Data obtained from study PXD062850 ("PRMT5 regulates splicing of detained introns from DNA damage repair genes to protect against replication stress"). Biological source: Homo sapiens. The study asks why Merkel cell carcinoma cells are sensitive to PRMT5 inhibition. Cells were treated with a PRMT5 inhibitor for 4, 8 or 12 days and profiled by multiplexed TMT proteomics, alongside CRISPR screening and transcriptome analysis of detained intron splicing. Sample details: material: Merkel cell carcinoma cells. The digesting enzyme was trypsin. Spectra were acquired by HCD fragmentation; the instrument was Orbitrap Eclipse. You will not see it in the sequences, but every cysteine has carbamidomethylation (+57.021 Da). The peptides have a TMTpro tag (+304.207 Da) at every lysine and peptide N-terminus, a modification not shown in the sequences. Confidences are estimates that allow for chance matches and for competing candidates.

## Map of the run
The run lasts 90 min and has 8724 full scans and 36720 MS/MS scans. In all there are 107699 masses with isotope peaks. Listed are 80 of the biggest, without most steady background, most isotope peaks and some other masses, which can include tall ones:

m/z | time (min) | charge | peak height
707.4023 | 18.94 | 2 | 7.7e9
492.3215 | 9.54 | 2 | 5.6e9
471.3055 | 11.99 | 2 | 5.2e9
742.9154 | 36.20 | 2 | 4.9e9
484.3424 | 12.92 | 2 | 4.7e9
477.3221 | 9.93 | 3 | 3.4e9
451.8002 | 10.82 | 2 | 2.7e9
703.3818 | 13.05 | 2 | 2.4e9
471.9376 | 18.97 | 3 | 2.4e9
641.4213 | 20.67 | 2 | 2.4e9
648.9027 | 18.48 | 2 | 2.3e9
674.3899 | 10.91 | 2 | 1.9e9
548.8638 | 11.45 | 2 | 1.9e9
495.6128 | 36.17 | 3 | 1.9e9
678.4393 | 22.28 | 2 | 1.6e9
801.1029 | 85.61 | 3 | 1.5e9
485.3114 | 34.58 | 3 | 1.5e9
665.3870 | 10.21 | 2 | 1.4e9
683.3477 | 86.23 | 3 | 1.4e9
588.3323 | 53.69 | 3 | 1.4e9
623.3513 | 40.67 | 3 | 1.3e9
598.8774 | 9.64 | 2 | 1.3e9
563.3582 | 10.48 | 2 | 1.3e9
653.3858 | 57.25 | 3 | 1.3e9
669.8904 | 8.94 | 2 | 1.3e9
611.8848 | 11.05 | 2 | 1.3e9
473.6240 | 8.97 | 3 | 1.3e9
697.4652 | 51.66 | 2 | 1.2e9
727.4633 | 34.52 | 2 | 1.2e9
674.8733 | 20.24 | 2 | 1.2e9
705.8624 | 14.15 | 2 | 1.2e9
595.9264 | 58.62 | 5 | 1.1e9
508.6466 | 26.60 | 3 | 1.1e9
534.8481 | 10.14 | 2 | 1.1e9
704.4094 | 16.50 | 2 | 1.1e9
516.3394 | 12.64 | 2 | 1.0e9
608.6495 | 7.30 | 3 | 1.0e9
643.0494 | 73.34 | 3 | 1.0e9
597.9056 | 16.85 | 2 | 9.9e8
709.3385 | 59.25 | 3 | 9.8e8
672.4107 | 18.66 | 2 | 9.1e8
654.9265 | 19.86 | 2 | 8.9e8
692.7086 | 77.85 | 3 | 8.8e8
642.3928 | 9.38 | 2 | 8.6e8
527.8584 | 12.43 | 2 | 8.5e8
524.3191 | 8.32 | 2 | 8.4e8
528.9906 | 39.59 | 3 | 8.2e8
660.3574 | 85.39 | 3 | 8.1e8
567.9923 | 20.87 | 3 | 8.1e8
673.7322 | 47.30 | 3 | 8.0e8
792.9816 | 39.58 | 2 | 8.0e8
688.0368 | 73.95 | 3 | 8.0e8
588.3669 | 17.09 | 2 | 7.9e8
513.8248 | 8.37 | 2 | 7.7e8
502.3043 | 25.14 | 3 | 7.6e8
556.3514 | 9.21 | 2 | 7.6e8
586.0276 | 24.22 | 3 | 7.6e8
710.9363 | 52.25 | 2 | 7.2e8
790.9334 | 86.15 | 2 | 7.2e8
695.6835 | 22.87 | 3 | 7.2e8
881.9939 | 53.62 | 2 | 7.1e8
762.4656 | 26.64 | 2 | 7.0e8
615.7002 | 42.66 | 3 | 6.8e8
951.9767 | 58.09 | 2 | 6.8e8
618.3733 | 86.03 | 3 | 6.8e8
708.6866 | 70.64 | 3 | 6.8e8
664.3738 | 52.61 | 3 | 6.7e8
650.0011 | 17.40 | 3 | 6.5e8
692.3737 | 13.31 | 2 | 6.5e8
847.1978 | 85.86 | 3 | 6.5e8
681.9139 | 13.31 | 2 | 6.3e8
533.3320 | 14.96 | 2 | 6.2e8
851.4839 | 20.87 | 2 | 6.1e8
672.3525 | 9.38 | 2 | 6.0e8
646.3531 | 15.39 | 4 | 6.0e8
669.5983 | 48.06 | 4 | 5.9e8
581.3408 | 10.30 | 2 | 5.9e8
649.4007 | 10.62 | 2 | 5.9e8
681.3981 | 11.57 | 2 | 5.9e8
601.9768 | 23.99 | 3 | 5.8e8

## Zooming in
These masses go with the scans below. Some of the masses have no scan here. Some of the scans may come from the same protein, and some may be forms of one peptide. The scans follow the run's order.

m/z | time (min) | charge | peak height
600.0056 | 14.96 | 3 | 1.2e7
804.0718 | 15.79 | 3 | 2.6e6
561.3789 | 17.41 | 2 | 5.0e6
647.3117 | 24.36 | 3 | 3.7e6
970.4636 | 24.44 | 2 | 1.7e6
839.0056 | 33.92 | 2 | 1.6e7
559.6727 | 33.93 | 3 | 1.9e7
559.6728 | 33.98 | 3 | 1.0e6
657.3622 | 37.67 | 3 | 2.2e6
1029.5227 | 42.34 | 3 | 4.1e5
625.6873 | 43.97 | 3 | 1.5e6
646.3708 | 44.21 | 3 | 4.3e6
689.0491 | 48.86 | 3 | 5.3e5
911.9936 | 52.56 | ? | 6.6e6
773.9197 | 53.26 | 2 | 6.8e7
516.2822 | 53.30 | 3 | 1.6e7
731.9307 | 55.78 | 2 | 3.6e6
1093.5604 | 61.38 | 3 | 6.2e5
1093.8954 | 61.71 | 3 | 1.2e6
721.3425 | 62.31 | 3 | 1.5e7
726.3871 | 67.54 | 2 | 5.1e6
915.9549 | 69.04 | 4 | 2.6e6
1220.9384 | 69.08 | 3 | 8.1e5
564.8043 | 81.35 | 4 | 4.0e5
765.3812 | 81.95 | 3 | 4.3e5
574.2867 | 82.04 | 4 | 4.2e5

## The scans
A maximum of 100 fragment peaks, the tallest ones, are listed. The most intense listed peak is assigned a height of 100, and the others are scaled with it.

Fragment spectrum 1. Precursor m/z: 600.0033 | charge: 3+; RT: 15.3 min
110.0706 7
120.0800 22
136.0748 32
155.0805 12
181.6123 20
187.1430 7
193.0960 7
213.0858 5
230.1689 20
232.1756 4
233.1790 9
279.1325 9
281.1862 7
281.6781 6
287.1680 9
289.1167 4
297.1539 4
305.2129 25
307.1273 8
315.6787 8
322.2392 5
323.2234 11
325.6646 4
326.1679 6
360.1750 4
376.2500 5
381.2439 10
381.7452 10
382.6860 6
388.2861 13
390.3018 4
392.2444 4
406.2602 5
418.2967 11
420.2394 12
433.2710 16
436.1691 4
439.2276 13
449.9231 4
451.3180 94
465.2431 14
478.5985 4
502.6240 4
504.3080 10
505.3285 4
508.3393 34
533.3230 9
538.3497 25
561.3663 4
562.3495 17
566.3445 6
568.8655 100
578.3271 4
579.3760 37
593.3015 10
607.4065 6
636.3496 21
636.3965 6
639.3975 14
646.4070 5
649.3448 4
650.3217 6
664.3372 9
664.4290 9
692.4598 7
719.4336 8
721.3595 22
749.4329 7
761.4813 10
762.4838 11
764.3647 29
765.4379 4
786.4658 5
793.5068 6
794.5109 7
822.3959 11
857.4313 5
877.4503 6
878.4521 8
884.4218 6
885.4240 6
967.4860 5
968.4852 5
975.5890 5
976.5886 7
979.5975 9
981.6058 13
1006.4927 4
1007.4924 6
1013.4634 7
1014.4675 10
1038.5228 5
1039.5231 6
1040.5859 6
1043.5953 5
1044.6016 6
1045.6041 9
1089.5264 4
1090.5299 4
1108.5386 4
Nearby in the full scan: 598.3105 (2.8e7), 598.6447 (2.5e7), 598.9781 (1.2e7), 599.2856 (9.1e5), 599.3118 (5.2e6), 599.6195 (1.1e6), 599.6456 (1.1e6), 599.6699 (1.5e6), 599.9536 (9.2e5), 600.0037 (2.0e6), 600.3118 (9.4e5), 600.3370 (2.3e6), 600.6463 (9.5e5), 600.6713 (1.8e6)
Match: TTEICGAPGVGK
Reliability: near certain
Also possible: none close
Peak labels: {"intact tag": 305.21, "y5++": 381.24, "b1+": 406.26, "y1+": 451.32, "y2+": 508.34, "y3+": 607.41, "b3+": 636.35, "y4+": 664.43, "b4+": 749.43, "y5+": 761.48}

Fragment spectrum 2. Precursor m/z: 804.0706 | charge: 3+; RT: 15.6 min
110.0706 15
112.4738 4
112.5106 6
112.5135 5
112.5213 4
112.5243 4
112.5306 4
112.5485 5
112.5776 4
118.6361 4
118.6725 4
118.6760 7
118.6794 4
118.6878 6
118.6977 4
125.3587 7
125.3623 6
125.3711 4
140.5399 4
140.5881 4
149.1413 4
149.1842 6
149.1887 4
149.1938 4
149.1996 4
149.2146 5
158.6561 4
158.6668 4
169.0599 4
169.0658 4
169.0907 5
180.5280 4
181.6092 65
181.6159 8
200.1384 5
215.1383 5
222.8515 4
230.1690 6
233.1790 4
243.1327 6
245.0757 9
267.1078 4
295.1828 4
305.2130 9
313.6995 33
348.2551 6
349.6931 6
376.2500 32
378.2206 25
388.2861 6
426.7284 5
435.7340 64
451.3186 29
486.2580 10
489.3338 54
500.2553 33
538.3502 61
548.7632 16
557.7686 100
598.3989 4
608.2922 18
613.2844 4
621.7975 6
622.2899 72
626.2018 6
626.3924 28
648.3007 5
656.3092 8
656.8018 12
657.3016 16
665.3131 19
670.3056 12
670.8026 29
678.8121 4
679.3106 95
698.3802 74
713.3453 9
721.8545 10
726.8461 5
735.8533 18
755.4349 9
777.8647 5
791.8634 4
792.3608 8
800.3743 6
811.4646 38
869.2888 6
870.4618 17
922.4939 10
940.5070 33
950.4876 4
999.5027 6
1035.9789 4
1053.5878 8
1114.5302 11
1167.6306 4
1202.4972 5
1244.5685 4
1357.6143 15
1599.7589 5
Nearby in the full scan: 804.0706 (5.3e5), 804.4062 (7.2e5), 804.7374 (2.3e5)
Match: AIHEDEDENIEICSK
Reliability: near certain
Also possible: none close
Peak labels: {"Imm-H": 110.07, "int. IE-CO": 215.14, "int. IE": 243.13, "int. ED": 245.08, "int. HE": 267.11, "intact tag": 305.21, "b3++": 313.70, "a1+": 348.26, "y3++": 349.69, "b1+": 376.25, "b4++": 378.22, "b5-H2O++": 426.73, "b5++": 435.73, "y1+": 451.32, "b2+": 489.33, "b6++": 500.26, "y2+": 538.35, "b7-H2O++": 548.76, "b7++": 557.77, "a3+": 598.40, "b8-H2O++": 613.28, "b8++": 622.29, "b3+": 626.39, "b9-H2O++": 670.31, "b9-NH3++": 670.80, "b9++": 679.31, "y3+": 698.38, "b10-H2O++": 726.85, "b10++": 735.85, "b4+": 755.43, "b11-NH3++": 791.86, "b11++": 800.37, "y4+": 811.46, "b5+": 870.46, "y5-H2O+": 922.49, "y5+": 940.51, "b6+": 999.50, "y6+": 1053.59, "b7+": 1114.53, "y7+": 1167.63, "b9+": 1357.61}

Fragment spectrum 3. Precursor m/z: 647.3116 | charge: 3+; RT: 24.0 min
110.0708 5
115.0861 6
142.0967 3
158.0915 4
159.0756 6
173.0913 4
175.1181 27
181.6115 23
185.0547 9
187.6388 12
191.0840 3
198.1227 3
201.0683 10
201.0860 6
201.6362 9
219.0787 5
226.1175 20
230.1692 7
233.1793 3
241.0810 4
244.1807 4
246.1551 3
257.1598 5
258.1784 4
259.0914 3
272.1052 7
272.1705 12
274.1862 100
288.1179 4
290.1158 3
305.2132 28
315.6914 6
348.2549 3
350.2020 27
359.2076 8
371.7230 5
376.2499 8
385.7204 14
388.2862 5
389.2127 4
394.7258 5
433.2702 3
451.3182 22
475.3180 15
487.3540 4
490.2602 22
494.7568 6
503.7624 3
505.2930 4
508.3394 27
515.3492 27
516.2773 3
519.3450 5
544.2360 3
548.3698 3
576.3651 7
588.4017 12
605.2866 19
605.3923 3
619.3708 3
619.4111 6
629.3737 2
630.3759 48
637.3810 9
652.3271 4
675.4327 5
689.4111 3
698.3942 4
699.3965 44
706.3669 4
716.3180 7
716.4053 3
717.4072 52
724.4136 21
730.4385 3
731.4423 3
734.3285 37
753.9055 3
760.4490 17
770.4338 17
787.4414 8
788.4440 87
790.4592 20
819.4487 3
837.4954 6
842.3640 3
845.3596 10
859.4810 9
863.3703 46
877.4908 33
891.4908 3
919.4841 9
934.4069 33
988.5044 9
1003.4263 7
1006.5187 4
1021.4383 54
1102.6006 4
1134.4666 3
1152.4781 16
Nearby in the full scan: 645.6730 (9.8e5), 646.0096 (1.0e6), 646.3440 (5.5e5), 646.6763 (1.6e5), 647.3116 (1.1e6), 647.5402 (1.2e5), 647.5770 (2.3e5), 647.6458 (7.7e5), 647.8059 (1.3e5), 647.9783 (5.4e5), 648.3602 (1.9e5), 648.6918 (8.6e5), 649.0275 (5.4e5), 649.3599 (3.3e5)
Match: PLDSAMSAEEDTDVR
Reliability: near certain
Also possible: none close
Peak labels: {"y1-NH3+": 158.09, "int. SA": 159.08, "int. AE-CO": 173.09, "y1+": 175.12, "int. MS-CO": 191.08, "int. MS-H2O": 201.07, "int. AE": 201.09, "int. MS": 219.08, "int. EE-H2O": 241.08, "y2-NH3+": 257.16, "int. EE": 259.09, "int. SAM-H2O": 272.11, "y2+": 274.19, "int. SAE": 288.12, "int. SAM": 290.12, "intact tag": 305.21, "y3+": 389.21, "a2+": 487.35, "y4+": 490.26, "b2+": 515.35, "y5+": 605.29, "b3+": 630.38, "a4+": 689.41, "b4-H2O+": 699.40, "y6-H2O+": 716.32, "b4+": 717.41, "y6+": 734.33, "a5+": 760.45, "b5-H2O+": 770.43, "b5+": 788.44, "y7-H2O+": 845.36, "y7+": 863.37, "a6+": 891.49, "b6+": 919.48, "y8+": 934.41, "b7-H2O+": 988.50, "y9-H2O+": 1003.43, "b7+": 1006.52, "y9+": 1021.44, "y10-H2O+": 1134.47, "y10+": 1152.48}

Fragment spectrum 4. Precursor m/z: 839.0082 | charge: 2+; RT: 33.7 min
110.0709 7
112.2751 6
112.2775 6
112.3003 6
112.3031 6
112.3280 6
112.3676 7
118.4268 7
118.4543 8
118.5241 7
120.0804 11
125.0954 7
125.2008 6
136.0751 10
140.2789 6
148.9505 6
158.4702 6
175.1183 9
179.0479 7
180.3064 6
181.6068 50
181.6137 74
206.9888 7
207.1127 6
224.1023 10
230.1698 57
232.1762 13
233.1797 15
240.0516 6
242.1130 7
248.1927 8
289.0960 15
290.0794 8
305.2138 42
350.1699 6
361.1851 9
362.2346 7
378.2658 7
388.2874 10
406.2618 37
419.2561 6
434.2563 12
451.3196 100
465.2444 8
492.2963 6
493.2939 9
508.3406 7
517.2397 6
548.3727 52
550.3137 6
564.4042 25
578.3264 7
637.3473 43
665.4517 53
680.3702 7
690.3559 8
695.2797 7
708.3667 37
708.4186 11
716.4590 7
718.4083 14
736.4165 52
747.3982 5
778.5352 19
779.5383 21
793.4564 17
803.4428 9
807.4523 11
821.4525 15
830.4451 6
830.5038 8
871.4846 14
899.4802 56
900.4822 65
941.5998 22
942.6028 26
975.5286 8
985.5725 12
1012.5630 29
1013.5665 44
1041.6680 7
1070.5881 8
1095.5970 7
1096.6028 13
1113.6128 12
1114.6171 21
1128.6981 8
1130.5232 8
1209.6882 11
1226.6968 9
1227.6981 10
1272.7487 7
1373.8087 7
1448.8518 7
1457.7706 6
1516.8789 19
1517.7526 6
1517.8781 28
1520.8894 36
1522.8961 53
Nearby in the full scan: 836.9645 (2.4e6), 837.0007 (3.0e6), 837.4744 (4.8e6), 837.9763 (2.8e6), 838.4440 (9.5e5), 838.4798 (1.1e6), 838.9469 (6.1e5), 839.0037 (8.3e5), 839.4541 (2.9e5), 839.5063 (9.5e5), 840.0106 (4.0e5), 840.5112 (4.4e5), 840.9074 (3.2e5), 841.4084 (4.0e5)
Match: TSGSVYITLK
Reliability: near certain
Also possible: none close
Peak labels: {"Imm-Y": 136.08, "intact tag": 305.21, "int. SVY": 350.17, "a1+": 378.27, "b1+": 406.26, "y1+": 451.32, "b2+": 493.29, "b3+": 550.31, "y2+": 564.40, "b4+": 637.35, "y3+": 665.45, "a5+": 708.42, "b5-H2O+": 718.41, "b5+": 736.42, "y4+": 778.54, "a6+": 871.48, "b6+": 899.48, "b6+ isotope": 900.48, "y5+": 941.60, "y5+ isotope": 942.60, "b7+": 1012.56, "b8-H2O+": 1095.60, "b8+": 1113.61, "b9+": 1226.70, "b9+ isotope": 1227.70}

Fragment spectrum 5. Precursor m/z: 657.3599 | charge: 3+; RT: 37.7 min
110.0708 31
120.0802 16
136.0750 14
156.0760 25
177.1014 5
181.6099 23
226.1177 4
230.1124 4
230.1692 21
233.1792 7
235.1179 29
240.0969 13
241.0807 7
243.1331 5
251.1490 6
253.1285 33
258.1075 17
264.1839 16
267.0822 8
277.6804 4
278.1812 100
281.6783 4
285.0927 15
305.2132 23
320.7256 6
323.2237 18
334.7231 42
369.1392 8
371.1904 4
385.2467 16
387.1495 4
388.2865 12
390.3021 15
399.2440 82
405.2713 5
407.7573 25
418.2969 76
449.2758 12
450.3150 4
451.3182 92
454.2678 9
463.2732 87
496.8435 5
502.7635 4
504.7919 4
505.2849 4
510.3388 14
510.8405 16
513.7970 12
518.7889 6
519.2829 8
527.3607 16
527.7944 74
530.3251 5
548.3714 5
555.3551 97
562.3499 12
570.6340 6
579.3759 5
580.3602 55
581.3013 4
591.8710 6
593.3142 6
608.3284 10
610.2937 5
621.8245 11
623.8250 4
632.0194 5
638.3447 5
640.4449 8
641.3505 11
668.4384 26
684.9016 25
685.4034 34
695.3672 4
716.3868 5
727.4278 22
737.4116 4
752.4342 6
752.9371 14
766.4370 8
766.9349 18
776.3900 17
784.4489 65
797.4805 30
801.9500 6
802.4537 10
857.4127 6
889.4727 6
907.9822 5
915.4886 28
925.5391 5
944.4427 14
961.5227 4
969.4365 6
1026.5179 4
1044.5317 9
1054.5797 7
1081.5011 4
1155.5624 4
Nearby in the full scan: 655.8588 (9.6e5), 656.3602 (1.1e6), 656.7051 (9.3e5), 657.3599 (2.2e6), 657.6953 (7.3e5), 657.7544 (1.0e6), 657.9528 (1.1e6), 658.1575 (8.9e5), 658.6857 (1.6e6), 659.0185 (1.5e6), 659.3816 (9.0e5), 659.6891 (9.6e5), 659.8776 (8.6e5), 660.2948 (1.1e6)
Match: LHLEQEMGFEK picked at isotope +1
Reliability: near certain
Also possible: none close
Peak labels: {"Imm-H": 110.07, "Imm-F": 120.08, "int. EQ-CO": 230.11, "int. EQ-H2O": 240.10, "int. LE": 243.13, "int. HL": 251.15, "int. EQ": 258.11, "b2++": 278.18, "y2-H2O++": 281.68, "intact tag": 305.21, "b3++": 334.72, "int. EQE-H2O": 369.14, "int. LEQ": 371.19, "int. EQE": 387.15, "a1+": 390.30, "b4++": 399.24, "b1+": 418.30, "y1+": 451.32, "b5-H2O++": 454.27, "b5++": 463.27, "b6-H2O++": 518.79, "b6-NH3++": 519.28, "a2+": 527.36, "b6++": 527.79, "b2+": 555.36, "y2-H2O+": 562.35, "y2+": 580.36, "b7++": 593.31, "b8++": 621.82, "a3+": 640.44, "b3+": 668.44, "y3+": 727.43, "y4-H2O+": 766.44, "y10++": 776.39, "y4+": 784.45, "b4+": 797.48, "y5+": 915.49, "b5+": 925.54, "y6-H2O+": 1026.52, "y6+": 1044.53, "b6+": 1054.58, "y7-NH3+": 1155.56}

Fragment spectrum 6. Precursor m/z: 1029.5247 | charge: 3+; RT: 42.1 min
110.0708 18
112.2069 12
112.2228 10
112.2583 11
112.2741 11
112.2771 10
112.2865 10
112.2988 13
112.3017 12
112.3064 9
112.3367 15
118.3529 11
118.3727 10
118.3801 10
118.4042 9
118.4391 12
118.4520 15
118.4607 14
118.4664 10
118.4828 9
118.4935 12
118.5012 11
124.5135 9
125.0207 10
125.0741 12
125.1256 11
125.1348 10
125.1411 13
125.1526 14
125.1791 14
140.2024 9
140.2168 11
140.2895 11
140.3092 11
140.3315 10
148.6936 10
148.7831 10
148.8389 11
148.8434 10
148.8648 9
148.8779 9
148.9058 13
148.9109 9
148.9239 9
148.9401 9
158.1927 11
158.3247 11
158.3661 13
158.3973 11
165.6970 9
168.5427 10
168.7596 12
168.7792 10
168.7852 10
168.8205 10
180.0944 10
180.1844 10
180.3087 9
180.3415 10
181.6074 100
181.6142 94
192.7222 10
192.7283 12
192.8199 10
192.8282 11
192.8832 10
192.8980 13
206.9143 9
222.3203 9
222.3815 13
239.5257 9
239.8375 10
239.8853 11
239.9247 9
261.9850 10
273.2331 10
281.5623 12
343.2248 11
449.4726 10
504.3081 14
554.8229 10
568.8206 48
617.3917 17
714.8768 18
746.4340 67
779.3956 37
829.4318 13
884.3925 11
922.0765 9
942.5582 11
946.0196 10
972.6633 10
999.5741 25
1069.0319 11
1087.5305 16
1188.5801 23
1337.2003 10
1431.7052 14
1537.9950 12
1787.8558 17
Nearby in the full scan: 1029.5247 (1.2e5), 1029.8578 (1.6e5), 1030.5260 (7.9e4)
Match: AAGLEPVGHYEEVELTETSVNVGPER
Reliability: very likely
Also possible: none close
Peak labels: {"Imm-H": 110.07, "b3+": 504.31, "b9++": 568.82, "b4+": 617.39, "b11++": 714.88, "b5+": 746.43, "b12++": 779.40, "b7+": 942.56, "b8+": 999.57, "y10+": 1087.53, "y11+": 1188.58, "y16+": 1787.86}

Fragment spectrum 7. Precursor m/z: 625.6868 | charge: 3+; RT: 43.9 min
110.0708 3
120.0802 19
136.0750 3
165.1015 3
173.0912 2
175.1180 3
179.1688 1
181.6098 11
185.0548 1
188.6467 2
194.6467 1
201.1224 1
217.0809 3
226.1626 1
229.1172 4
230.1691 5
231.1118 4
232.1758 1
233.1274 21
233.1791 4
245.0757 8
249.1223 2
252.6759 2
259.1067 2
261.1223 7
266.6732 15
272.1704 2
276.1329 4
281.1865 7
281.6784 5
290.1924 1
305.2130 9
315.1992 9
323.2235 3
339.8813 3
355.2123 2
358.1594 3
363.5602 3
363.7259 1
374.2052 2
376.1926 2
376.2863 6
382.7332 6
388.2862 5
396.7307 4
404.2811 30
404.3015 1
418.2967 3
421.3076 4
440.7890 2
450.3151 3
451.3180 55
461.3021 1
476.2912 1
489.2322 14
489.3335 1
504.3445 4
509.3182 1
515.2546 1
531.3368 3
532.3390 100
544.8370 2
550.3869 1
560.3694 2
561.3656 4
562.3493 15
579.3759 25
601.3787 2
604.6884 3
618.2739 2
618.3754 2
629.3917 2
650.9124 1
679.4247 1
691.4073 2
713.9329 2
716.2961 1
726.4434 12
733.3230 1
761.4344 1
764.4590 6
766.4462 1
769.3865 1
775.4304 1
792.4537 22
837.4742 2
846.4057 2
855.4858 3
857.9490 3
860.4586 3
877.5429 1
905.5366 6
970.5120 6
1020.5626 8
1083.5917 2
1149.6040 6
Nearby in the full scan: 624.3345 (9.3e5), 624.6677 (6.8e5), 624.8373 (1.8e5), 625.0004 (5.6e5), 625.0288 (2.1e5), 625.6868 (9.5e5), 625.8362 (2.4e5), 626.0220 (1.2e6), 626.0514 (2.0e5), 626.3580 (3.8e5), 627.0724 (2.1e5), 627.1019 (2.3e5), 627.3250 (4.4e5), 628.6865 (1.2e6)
Match: VQPYLDEFQK
Reliability: near certain
Also possible: none close
Peak labels: {"Imm-F": 120.08, "Imm-Y": 136.08, "int. LD-CO": 201.12, "int. DE-CO": 217.08, "y1++": 226.16, "int. LD": 229.12, "int. PY-CO": 233.13, "int. DE": 245.08, "int. PY": 261.12, "int. FQ": 276.13, "y2-NH3++": 281.68, "y2++": 290.19, "intact tag": 305.21, "y3-NH3++": 355.21, "int. LDE": 358.16, "y3++": 363.73, "int. PYL": 374.21, "a1+": 376.29, "b1+": 404.28, "y1+": 451.32, "int. PYLD": 489.23, "a2+": 504.34, "b2+": 532.34, "y2-H2O+": 561.37, "y2-NH3+": 562.35, "y2+": 579.38, "int. PYLDE": 618.27, "b3+": 629.39, "y3+": 726.44, "a4+": 764.46, "b4-NH3+": 775.43, "b4+": 792.45, "y4-H2O+": 837.47, "y4+": 855.49, "a5+": 877.54, "b5+": 905.54, "y5+": 970.51, "b6+": 1020.56, "y6+": 1083.59, "b7+": 1149.60}

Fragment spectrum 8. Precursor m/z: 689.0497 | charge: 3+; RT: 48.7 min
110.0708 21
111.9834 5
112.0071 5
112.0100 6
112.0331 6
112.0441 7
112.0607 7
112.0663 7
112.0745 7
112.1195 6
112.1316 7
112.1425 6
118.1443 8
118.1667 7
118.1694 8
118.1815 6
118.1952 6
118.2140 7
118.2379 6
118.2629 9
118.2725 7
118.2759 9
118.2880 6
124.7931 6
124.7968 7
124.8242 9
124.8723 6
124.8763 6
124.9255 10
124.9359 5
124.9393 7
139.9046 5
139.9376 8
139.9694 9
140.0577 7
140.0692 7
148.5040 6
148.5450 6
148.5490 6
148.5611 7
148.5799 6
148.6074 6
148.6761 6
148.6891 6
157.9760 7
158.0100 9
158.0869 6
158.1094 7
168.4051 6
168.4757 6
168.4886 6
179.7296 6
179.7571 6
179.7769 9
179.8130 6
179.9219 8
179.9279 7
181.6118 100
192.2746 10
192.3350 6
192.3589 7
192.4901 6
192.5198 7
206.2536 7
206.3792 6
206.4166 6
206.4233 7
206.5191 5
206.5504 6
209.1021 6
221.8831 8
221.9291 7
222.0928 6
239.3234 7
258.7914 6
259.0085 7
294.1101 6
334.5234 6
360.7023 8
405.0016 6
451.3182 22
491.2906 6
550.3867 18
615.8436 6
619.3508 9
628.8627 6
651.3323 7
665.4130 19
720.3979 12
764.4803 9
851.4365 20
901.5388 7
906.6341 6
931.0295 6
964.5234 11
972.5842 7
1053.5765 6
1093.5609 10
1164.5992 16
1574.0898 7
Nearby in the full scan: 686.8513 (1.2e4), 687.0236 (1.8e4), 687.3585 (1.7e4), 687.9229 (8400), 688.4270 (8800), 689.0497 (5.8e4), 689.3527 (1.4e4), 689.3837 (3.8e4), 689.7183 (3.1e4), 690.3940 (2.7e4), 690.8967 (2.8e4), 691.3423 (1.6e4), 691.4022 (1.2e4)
Match: WQTMIEAHVDVK
Reliability: near certain
Also possible: none close
Peak labels: {"Imm-H": 110.07, "y1+": 451.32, "b1+": 491.29, "y2+": 550.39, "b2+": 619.35, "b8++": 651.33, "y3+": 665.41, "b3+": 720.40, "y4+": 764.48, "b4+": 851.44, "y5+": 901.54, "b5+": 964.52, "y6+": 972.58, "b6+": 1093.56, "b7+": 1164.60}

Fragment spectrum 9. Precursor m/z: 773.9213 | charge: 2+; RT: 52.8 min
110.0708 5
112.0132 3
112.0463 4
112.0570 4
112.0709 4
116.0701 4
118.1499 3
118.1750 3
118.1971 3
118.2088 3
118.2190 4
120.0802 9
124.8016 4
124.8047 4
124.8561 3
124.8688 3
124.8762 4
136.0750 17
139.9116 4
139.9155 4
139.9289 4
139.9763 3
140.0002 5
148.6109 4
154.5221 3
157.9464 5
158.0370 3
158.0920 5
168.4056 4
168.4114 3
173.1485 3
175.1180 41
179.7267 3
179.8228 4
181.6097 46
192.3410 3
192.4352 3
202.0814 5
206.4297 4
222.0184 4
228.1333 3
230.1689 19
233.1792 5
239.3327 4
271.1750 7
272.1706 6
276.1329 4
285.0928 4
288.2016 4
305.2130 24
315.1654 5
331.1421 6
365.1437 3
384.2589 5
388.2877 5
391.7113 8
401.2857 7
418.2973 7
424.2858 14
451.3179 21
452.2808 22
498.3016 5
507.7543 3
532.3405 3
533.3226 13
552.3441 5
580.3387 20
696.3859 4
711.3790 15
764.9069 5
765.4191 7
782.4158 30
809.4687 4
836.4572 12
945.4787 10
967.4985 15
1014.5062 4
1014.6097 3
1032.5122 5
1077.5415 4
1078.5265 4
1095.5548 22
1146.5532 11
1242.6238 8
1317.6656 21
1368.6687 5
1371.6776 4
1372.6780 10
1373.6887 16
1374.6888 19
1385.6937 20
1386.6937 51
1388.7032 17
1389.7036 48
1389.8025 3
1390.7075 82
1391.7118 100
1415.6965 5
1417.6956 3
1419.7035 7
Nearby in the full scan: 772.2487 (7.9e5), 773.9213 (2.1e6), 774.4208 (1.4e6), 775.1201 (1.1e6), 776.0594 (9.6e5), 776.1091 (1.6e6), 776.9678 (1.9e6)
Match: FQMAYSNLLR
Reliability: near certain
Also possible: none close
Peak labels: {"Imm-F": 120.08, "Imm-Y": 136.08, "y1-NH3+": 158.09, "y1+": 175.12, "y2-NH3+": 271.18, "y2+": 288.20, "intact tag": 305.21, "int. SNL": 315.17, "int. QMA": 331.14, "int. YSN": 365.14, "y3-NH3+": 384.26, "y3+": 401.29, "a1+": 424.29, "b1+": 452.28, "y4-NH3+": 498.30, "a2+": 552.34, "b2+": 580.34, "b3+": 711.38, "precursor-H2O++": 764.91, "y6+": 765.42, "b4+": 782.42, "y7+": 836.46, "b5+": 945.48, "y8+": 967.50, "b6-H2O+": 1014.51, "b6+": 1032.51, "y9-H2O+": 1077.54, "y9-NH3+": 1078.53, "y9+": 1095.55, "b7+": 1146.55}

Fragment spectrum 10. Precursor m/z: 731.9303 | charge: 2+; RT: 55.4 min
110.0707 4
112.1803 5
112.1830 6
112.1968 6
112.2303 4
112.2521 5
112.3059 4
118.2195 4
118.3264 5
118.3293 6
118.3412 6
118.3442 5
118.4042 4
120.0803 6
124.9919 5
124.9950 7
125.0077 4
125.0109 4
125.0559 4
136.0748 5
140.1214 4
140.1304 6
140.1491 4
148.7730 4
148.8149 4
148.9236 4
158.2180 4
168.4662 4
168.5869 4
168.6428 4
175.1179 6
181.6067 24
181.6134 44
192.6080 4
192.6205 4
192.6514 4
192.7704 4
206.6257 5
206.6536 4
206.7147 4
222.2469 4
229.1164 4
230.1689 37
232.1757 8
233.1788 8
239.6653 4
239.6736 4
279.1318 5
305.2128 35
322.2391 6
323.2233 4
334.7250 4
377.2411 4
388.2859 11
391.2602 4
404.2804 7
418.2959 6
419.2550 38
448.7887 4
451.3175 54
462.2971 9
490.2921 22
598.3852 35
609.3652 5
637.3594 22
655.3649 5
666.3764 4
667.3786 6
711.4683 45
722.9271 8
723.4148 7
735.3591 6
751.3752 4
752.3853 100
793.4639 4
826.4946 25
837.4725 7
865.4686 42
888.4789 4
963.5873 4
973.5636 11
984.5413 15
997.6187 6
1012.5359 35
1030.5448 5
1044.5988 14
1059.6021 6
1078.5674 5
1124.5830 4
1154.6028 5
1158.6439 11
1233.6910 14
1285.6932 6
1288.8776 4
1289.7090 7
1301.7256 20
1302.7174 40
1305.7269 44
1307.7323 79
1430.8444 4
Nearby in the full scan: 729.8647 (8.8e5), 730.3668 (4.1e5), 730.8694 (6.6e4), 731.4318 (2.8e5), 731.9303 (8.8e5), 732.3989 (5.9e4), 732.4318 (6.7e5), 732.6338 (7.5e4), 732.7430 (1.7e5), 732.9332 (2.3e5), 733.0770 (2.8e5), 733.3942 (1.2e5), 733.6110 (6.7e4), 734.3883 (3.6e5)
Match: NAFDLFK
Reliability: near certain
Also possible: none close
Peak labels: {"Imm-F": 120.08, "int. DL": 229.12, "intact tag": 305.21, "a1+": 391.26, "b1+": 419.26, "y1+": 451.32, "a2+": 462.30, "b2+": 490.29, "y2+": 598.39, "a3+": 609.37, "b3+": 637.36, "y3+": 711.47, "precursor-H2O++": 722.93, "precursor-NH3++": 723.41, "b4-NH3+": 735.36, "b4+": 752.39, "y4+": 826.49, "a5+": 837.47, "b5+": 865.47, "y5+": 973.56, "a6+": 984.54, "b6+": 1012.54, "y6+": 1044.60}

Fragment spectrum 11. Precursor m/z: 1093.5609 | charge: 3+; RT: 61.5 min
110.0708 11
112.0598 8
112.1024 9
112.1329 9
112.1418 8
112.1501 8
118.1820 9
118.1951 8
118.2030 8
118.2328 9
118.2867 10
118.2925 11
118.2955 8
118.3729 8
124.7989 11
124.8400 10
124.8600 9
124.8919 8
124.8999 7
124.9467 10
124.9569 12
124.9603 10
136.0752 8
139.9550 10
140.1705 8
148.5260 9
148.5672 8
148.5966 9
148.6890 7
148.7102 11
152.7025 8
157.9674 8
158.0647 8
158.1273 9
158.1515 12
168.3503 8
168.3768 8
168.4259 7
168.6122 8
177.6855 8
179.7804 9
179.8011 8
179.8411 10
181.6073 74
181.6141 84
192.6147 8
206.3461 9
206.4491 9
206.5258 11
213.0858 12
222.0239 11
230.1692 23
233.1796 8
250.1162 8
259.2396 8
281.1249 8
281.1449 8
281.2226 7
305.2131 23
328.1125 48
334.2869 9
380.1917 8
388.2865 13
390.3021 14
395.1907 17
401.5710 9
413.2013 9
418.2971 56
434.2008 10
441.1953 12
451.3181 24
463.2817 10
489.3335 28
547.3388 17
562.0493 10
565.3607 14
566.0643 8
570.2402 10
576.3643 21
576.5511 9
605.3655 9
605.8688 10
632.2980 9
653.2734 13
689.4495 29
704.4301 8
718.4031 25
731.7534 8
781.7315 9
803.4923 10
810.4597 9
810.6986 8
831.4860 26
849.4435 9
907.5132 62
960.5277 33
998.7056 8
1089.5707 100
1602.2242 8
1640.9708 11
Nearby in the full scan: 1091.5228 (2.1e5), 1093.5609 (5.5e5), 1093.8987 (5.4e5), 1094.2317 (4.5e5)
Match: LEGNLEEPDDLETEILQEPSGTNK
Reliability: very likely
Also possible: none close
Peak labels: {"intact tag": 305.21, "int. PDD": 328.11, "a1+": 390.30, "b1+": 418.30, "int. PDDL": 441.20, "y1+": 451.32, "b2+": 547.34, "y2+": 565.36, "int. PDDLE": 570.24, "a3+": 576.36, "b4+": 718.40, "a5+": 803.49, "y5+": 810.46, "b5+": 831.49, "y6+": 907.51, "b6+": 960.53, "b7+": 1089.57}

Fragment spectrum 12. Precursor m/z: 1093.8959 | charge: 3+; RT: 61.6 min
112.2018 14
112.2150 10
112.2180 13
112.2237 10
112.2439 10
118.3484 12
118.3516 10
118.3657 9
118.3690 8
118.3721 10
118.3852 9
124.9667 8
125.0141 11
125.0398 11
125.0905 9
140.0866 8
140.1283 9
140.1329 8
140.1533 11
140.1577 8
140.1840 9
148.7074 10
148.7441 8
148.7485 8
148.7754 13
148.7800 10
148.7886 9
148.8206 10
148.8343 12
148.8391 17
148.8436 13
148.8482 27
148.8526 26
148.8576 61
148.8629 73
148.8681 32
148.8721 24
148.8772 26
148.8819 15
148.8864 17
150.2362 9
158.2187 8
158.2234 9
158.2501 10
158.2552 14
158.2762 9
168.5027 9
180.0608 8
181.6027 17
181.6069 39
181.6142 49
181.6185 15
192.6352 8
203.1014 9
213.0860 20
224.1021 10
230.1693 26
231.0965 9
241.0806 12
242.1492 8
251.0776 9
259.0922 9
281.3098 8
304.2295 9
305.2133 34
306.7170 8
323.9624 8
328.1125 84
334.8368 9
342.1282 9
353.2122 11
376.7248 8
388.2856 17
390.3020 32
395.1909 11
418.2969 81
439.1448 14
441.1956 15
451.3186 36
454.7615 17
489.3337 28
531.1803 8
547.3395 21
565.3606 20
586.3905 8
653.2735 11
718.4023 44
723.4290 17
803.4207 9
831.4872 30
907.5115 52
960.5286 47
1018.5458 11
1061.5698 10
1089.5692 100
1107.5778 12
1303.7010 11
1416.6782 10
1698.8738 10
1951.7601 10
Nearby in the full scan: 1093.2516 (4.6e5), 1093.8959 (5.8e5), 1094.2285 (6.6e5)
Match: LEGNLEEPDDLETEILQEPSGTNK picked at isotope +1
Reliability: very likely
Also possible: none close
Peak labels: {"intact tag": 305.21, "int. PDD": 328.11, "int. EPD": 342.13, "y4-H2O++": 353.21, "a1+": 390.30, "b1+": 418.30, "int. PDDL": 441.20, "y1+": 451.32, "b2+": 547.34, "y2+": 565.36, "b4+": 718.40, "y4+": 723.43, "b5+": 831.49, "y6+": 907.51, "b6+": 960.53, "y7-H2O+": 1018.55, "a7+": 1061.57, "b7+": 1089.57, "b10+": 1416.68}

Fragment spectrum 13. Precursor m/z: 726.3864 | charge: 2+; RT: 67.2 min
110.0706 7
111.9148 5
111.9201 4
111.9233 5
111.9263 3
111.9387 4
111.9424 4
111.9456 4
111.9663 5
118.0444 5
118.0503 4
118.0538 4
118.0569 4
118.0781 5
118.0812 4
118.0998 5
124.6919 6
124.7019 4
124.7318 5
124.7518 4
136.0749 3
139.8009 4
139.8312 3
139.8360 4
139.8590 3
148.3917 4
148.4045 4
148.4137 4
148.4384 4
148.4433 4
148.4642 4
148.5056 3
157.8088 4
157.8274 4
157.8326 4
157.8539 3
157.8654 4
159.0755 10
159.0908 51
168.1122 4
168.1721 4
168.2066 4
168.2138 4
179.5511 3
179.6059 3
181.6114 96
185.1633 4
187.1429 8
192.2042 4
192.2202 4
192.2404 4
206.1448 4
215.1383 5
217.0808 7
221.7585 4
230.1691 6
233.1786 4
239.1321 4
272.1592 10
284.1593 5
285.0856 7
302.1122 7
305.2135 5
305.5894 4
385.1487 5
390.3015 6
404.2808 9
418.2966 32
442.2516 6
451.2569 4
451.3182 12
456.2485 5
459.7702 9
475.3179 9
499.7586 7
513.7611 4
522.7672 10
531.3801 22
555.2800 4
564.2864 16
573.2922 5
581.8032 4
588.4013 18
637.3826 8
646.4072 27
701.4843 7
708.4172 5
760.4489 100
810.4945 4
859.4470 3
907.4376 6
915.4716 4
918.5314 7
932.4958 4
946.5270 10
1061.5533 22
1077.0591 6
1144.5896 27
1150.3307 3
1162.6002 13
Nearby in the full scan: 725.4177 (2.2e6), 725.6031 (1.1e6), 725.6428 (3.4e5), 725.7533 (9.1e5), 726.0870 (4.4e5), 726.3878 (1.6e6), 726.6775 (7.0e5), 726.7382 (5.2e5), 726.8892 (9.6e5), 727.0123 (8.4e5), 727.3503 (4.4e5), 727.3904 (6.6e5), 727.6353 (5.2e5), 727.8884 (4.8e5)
Match: LLDNWDTLAS
Reliability: near certain
Also possible: none close
Peak labels: {"y2-H2O+": 159.08, "Imm-W": 159.09, "y3-H2O+": 272.16, "intact tag": 305.21, "a1+": 390.30, "b1+": 418.30, "b2+": 531.38, "b3+": 646.41, "b4+": 760.45, "a5+": 918.53, "b5+": 946.53, "b6+": 1061.55, "b7-H2O+": 1144.59, "b7+": 1162.60}

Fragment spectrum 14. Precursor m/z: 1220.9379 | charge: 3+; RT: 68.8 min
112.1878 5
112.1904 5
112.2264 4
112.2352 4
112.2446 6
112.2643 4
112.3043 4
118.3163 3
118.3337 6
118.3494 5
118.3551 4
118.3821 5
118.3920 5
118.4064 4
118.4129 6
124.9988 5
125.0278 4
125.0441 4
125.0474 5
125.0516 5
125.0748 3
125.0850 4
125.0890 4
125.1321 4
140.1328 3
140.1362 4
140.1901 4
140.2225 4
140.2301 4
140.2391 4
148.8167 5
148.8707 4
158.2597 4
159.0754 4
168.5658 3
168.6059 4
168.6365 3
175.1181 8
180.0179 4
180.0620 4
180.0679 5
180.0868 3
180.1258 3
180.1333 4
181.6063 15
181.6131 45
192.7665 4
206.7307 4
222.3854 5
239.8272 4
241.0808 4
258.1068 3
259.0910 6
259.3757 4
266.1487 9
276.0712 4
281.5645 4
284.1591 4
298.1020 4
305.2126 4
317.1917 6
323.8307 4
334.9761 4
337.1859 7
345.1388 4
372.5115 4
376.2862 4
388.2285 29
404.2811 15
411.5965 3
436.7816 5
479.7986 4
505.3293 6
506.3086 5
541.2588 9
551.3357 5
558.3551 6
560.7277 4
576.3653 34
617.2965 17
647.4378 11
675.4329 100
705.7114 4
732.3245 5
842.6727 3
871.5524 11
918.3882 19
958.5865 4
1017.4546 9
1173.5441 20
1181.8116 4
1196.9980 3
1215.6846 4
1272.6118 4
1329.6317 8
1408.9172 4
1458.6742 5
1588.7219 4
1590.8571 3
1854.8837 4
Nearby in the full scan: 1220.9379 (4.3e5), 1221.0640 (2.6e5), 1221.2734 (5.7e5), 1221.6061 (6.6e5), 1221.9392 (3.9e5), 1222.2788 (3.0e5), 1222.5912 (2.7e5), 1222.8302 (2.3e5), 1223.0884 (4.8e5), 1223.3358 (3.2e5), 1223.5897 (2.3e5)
Match: VTAVPVSAADSTEELAEVEEGVGVVGEDNDAAAR
Reliability: near certain
Also possible: none close
Peak labels: {"int. SA": 159.08, "y1+": 175.12, "int. EE-H2O": 241.08, "int. AAD": 258.11, "int. EE": 259.09, "int. PVS-H2O": 266.15, "int. PVS": 284.16, "intact tag": 305.21, "y3+": 317.19, "int. SAAD": 345.14, "a1+": 376.29, "y4+": 388.23, "b1+": 404.28, "b2+": 505.33, "int. PVSAAD": 541.26, "b3-H2O+": 558.36, "b3+": 576.37, "y6+": 617.30, "a4+": 647.44, "b4+": 675.43, "y7+": 732.32, "b6+": 871.55, "y9+": 918.39, "b7+": 958.59, "y10+": 1017.45, "y12+": 1173.54, "b10+": 1215.68, "y13+": 1272.61, "y14+": 1329.63, "y15+": 1458.67}

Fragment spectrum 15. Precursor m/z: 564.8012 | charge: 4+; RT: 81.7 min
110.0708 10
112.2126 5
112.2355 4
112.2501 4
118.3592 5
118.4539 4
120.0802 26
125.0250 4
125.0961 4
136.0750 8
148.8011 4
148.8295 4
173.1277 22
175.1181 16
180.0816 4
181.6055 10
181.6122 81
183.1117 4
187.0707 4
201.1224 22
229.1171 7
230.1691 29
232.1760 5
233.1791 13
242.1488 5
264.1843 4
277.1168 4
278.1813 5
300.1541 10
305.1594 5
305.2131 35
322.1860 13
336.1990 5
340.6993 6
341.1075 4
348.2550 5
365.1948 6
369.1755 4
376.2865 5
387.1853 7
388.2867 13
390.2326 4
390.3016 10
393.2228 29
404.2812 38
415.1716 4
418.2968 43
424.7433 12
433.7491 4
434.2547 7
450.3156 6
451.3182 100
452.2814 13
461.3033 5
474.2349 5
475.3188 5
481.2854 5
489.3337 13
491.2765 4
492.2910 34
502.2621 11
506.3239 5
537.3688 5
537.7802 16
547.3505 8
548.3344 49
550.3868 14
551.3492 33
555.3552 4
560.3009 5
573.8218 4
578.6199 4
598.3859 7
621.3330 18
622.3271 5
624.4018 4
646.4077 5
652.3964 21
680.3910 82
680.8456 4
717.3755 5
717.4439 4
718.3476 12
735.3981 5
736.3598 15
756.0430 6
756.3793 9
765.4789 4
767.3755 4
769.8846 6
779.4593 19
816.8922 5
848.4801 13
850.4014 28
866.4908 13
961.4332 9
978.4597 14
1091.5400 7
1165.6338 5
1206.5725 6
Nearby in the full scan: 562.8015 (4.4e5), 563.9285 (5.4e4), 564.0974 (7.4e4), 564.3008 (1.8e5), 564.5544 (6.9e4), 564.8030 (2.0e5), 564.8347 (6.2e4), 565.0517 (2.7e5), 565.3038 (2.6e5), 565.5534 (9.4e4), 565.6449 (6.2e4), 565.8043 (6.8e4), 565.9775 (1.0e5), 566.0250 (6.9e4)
Match: VFEVSLADLQNDEVAFR
Reliability: near certain
Also possible: none close
Peak labels: {"Imm-F": 120.08, "y1+": 175.12, "int. LAD": 300.15, "y2-NH3+": 305.16, "intact tag": 305.21, "y2+": 322.19, "a1+": 376.29, "int. SLAD": 387.19, "y3+": 393.22, "b1+": 404.28, "y4+": 492.29, "b2+": 551.35, "precursor-H2O++++": 560.30, "y5+": 621.33, "a3+": 652.40, "b3+": 680.39, "y6-H2O+": 718.35, "y6+": 736.36, "b4+": 779.46, "b5-H2O+": 848.48, "y7+": 850.40, "b5+": 866.49, "y8-NH3+": 961.43, "y8+": 978.46, "y9+": 1091.54, "b8+": 1165.63, "y10+": 1206.57}

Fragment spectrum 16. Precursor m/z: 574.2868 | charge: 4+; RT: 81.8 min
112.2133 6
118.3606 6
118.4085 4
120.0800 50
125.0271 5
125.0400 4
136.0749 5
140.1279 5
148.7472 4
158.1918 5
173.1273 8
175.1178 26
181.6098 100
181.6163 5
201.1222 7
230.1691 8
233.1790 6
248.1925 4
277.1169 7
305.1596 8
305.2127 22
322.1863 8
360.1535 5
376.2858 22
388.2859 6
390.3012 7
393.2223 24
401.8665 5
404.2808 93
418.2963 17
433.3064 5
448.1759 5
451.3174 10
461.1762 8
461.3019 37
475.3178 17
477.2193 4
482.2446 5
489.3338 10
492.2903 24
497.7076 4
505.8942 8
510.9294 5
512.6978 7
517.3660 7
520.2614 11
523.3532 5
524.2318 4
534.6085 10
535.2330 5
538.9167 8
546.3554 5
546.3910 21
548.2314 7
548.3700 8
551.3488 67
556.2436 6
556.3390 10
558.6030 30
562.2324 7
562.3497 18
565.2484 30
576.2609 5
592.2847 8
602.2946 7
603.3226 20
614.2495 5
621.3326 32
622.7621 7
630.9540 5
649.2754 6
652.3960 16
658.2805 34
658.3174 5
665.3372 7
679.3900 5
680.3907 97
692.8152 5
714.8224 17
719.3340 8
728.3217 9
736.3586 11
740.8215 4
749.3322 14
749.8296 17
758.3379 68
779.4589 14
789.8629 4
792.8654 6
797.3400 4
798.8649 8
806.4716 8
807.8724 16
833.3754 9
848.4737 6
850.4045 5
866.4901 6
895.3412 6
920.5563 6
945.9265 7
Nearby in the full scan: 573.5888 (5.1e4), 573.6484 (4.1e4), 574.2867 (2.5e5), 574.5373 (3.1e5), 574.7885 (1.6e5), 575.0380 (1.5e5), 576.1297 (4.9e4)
Relative to scan 15, this peptide measures about 37.94 Da heavier. Recurring here: scan 15's b5+, y1+, y2+, y3+, y4+, y5+, y6+ and y7+.
Match: VFEVSLADLQNDEVAFR and a calcium ion in place of two protons (+37.947 Da), position not fixed by the fragments
Reliability: very likely
Also possible: none close
Peak labels: {"Imm-F": 120.08, "int. SL-CO": 173.13, "y1+": 175.12, "int. SL": 201.12, "int. FE": 277.12, "y2-NH3+": 305.16, "intact tag": 305.21, "y2+": 322.19, "a1+": 376.29, "y3+": 393.22, "b1+": 404.28, "y4+": 492.29, "a2+": 523.35, "b2+": 551.35, "y5-H2O+": 603.32, "y10-NH3++": 614.25, "y5+": 621.33, "y10++": 622.76, "y11-H2O++": 649.28, "a3+": 652.40, "y11++": 658.28, "b3+": 680.39, "y12++": 714.82, "y6-NH3+": 719.33, "y6+": 736.36, "y13-H2O++": 749.33, "y13-NH3++": 749.83, "y13++": 758.34, "b4+": 779.46, "y14-H2O++": 798.86, "y14++": 807.87, "y7-NH3+": 833.38, "b5-H2O+": 848.47, "y7+": 850.40, "b5+": 866.49, "y16++": 945.93}

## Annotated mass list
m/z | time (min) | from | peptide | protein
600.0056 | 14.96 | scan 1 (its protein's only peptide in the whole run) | TTEICGAPGVGK | RAD51C (rests on one peptide)
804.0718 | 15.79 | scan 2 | AIHEDEDENIEICSK | NEK1
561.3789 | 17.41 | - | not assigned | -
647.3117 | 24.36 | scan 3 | PLDSAMSAEEDTDVR | MPHOSPH8
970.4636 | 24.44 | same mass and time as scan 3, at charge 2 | PLDSAMSAEEDTDVR | MPHOSPH8
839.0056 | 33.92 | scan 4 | TSGSVYITLK | SRP14
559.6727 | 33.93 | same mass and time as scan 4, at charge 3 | TSGSVYITLK | SRP14
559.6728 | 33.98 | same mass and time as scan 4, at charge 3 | TSGSVYITLK | SRP14
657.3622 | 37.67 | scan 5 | LHLEQEMGFEK picked at isotope +1 | NEK1
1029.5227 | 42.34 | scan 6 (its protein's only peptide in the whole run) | AAGLEPVGHYEEVELTETSVNVGPER | RPS6KB2 (rests on one peptide)
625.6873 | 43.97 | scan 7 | VQPYLDEFQK | APOA1 of Bos taurus, a contaminant
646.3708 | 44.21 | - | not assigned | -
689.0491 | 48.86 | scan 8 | WQTMIEAHVDVK | RPS3A
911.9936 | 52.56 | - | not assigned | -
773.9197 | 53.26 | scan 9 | FQMAYSNLLR | SRP14
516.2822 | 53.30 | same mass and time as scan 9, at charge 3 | FQMAYSNLLR | SRP14
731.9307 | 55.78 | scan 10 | NAFDLFK | MPHOSPH8
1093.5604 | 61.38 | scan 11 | LEGNLEEPDDLETEILQEPSGTNK | NEK1
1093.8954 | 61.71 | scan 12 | LEGNLEEPDDLETEILQEPSGTNK picked at isotope +1 | NEK1
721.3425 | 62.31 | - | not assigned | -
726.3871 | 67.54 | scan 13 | LLDNWDTLAS | APOA1 of Bos taurus, a contaminant
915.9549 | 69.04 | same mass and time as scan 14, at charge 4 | VTAVPVSAADSTEELAEVEEGVGVVGEDNDAAAR | MPHOSPH8
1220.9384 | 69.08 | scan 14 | VTAVPVSAADSTEELAEVEEGVGVVGEDNDAAAR | MPHOSPH8
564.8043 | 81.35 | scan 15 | VFEVSLADLQNDEVAFR | RPS3A
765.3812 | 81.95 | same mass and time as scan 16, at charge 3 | VFEVSLADLQNDEVAFR + a calcium ion in place of two protons (+37.947 Da) (site open) | RPS3A
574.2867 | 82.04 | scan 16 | VFEVSLADLQNDEVAFR and a calcium ion in place of two protons (+37.947 Da), position not fixed by the fragments | RPS3A

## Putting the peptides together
- Scans 2, 5, 11 and 12: 3 peptides of Serine/threonine-protein kinase Nek1 (NEK1, Q96PY6). These scans cover residues 888-911, 1191-1201 and 1211-1225 of its 1258 residues.
- Scans 3, 10 and 14: 3 peptides of M-phase phosphoprotein 8 (MPHOSPH8, Q99549). These scans cover residues 10-43, 313-327 and 446-452 of its 860 residues.
- Scans 4 and 9: 2 peptides of Signal recognition particle 14 kDa protein (SRP14, P37108). These scans cover residues 22-31 and 79-88 of its 136 residues.
- Scans 7 and 13: 2 peptides of Apolipoprotein A-I (APOA1, P15497, Bos taurus), a common contaminant. These scans cover residues 69-78 and 120-129 of its 265 residues.
- Scans 8, 15 and 16: 2 peptides of Small ribosomal subunit protein eS1 (RPS3A, P61247). These scans cover residues 66-82 and 117-128 of its 264 residues.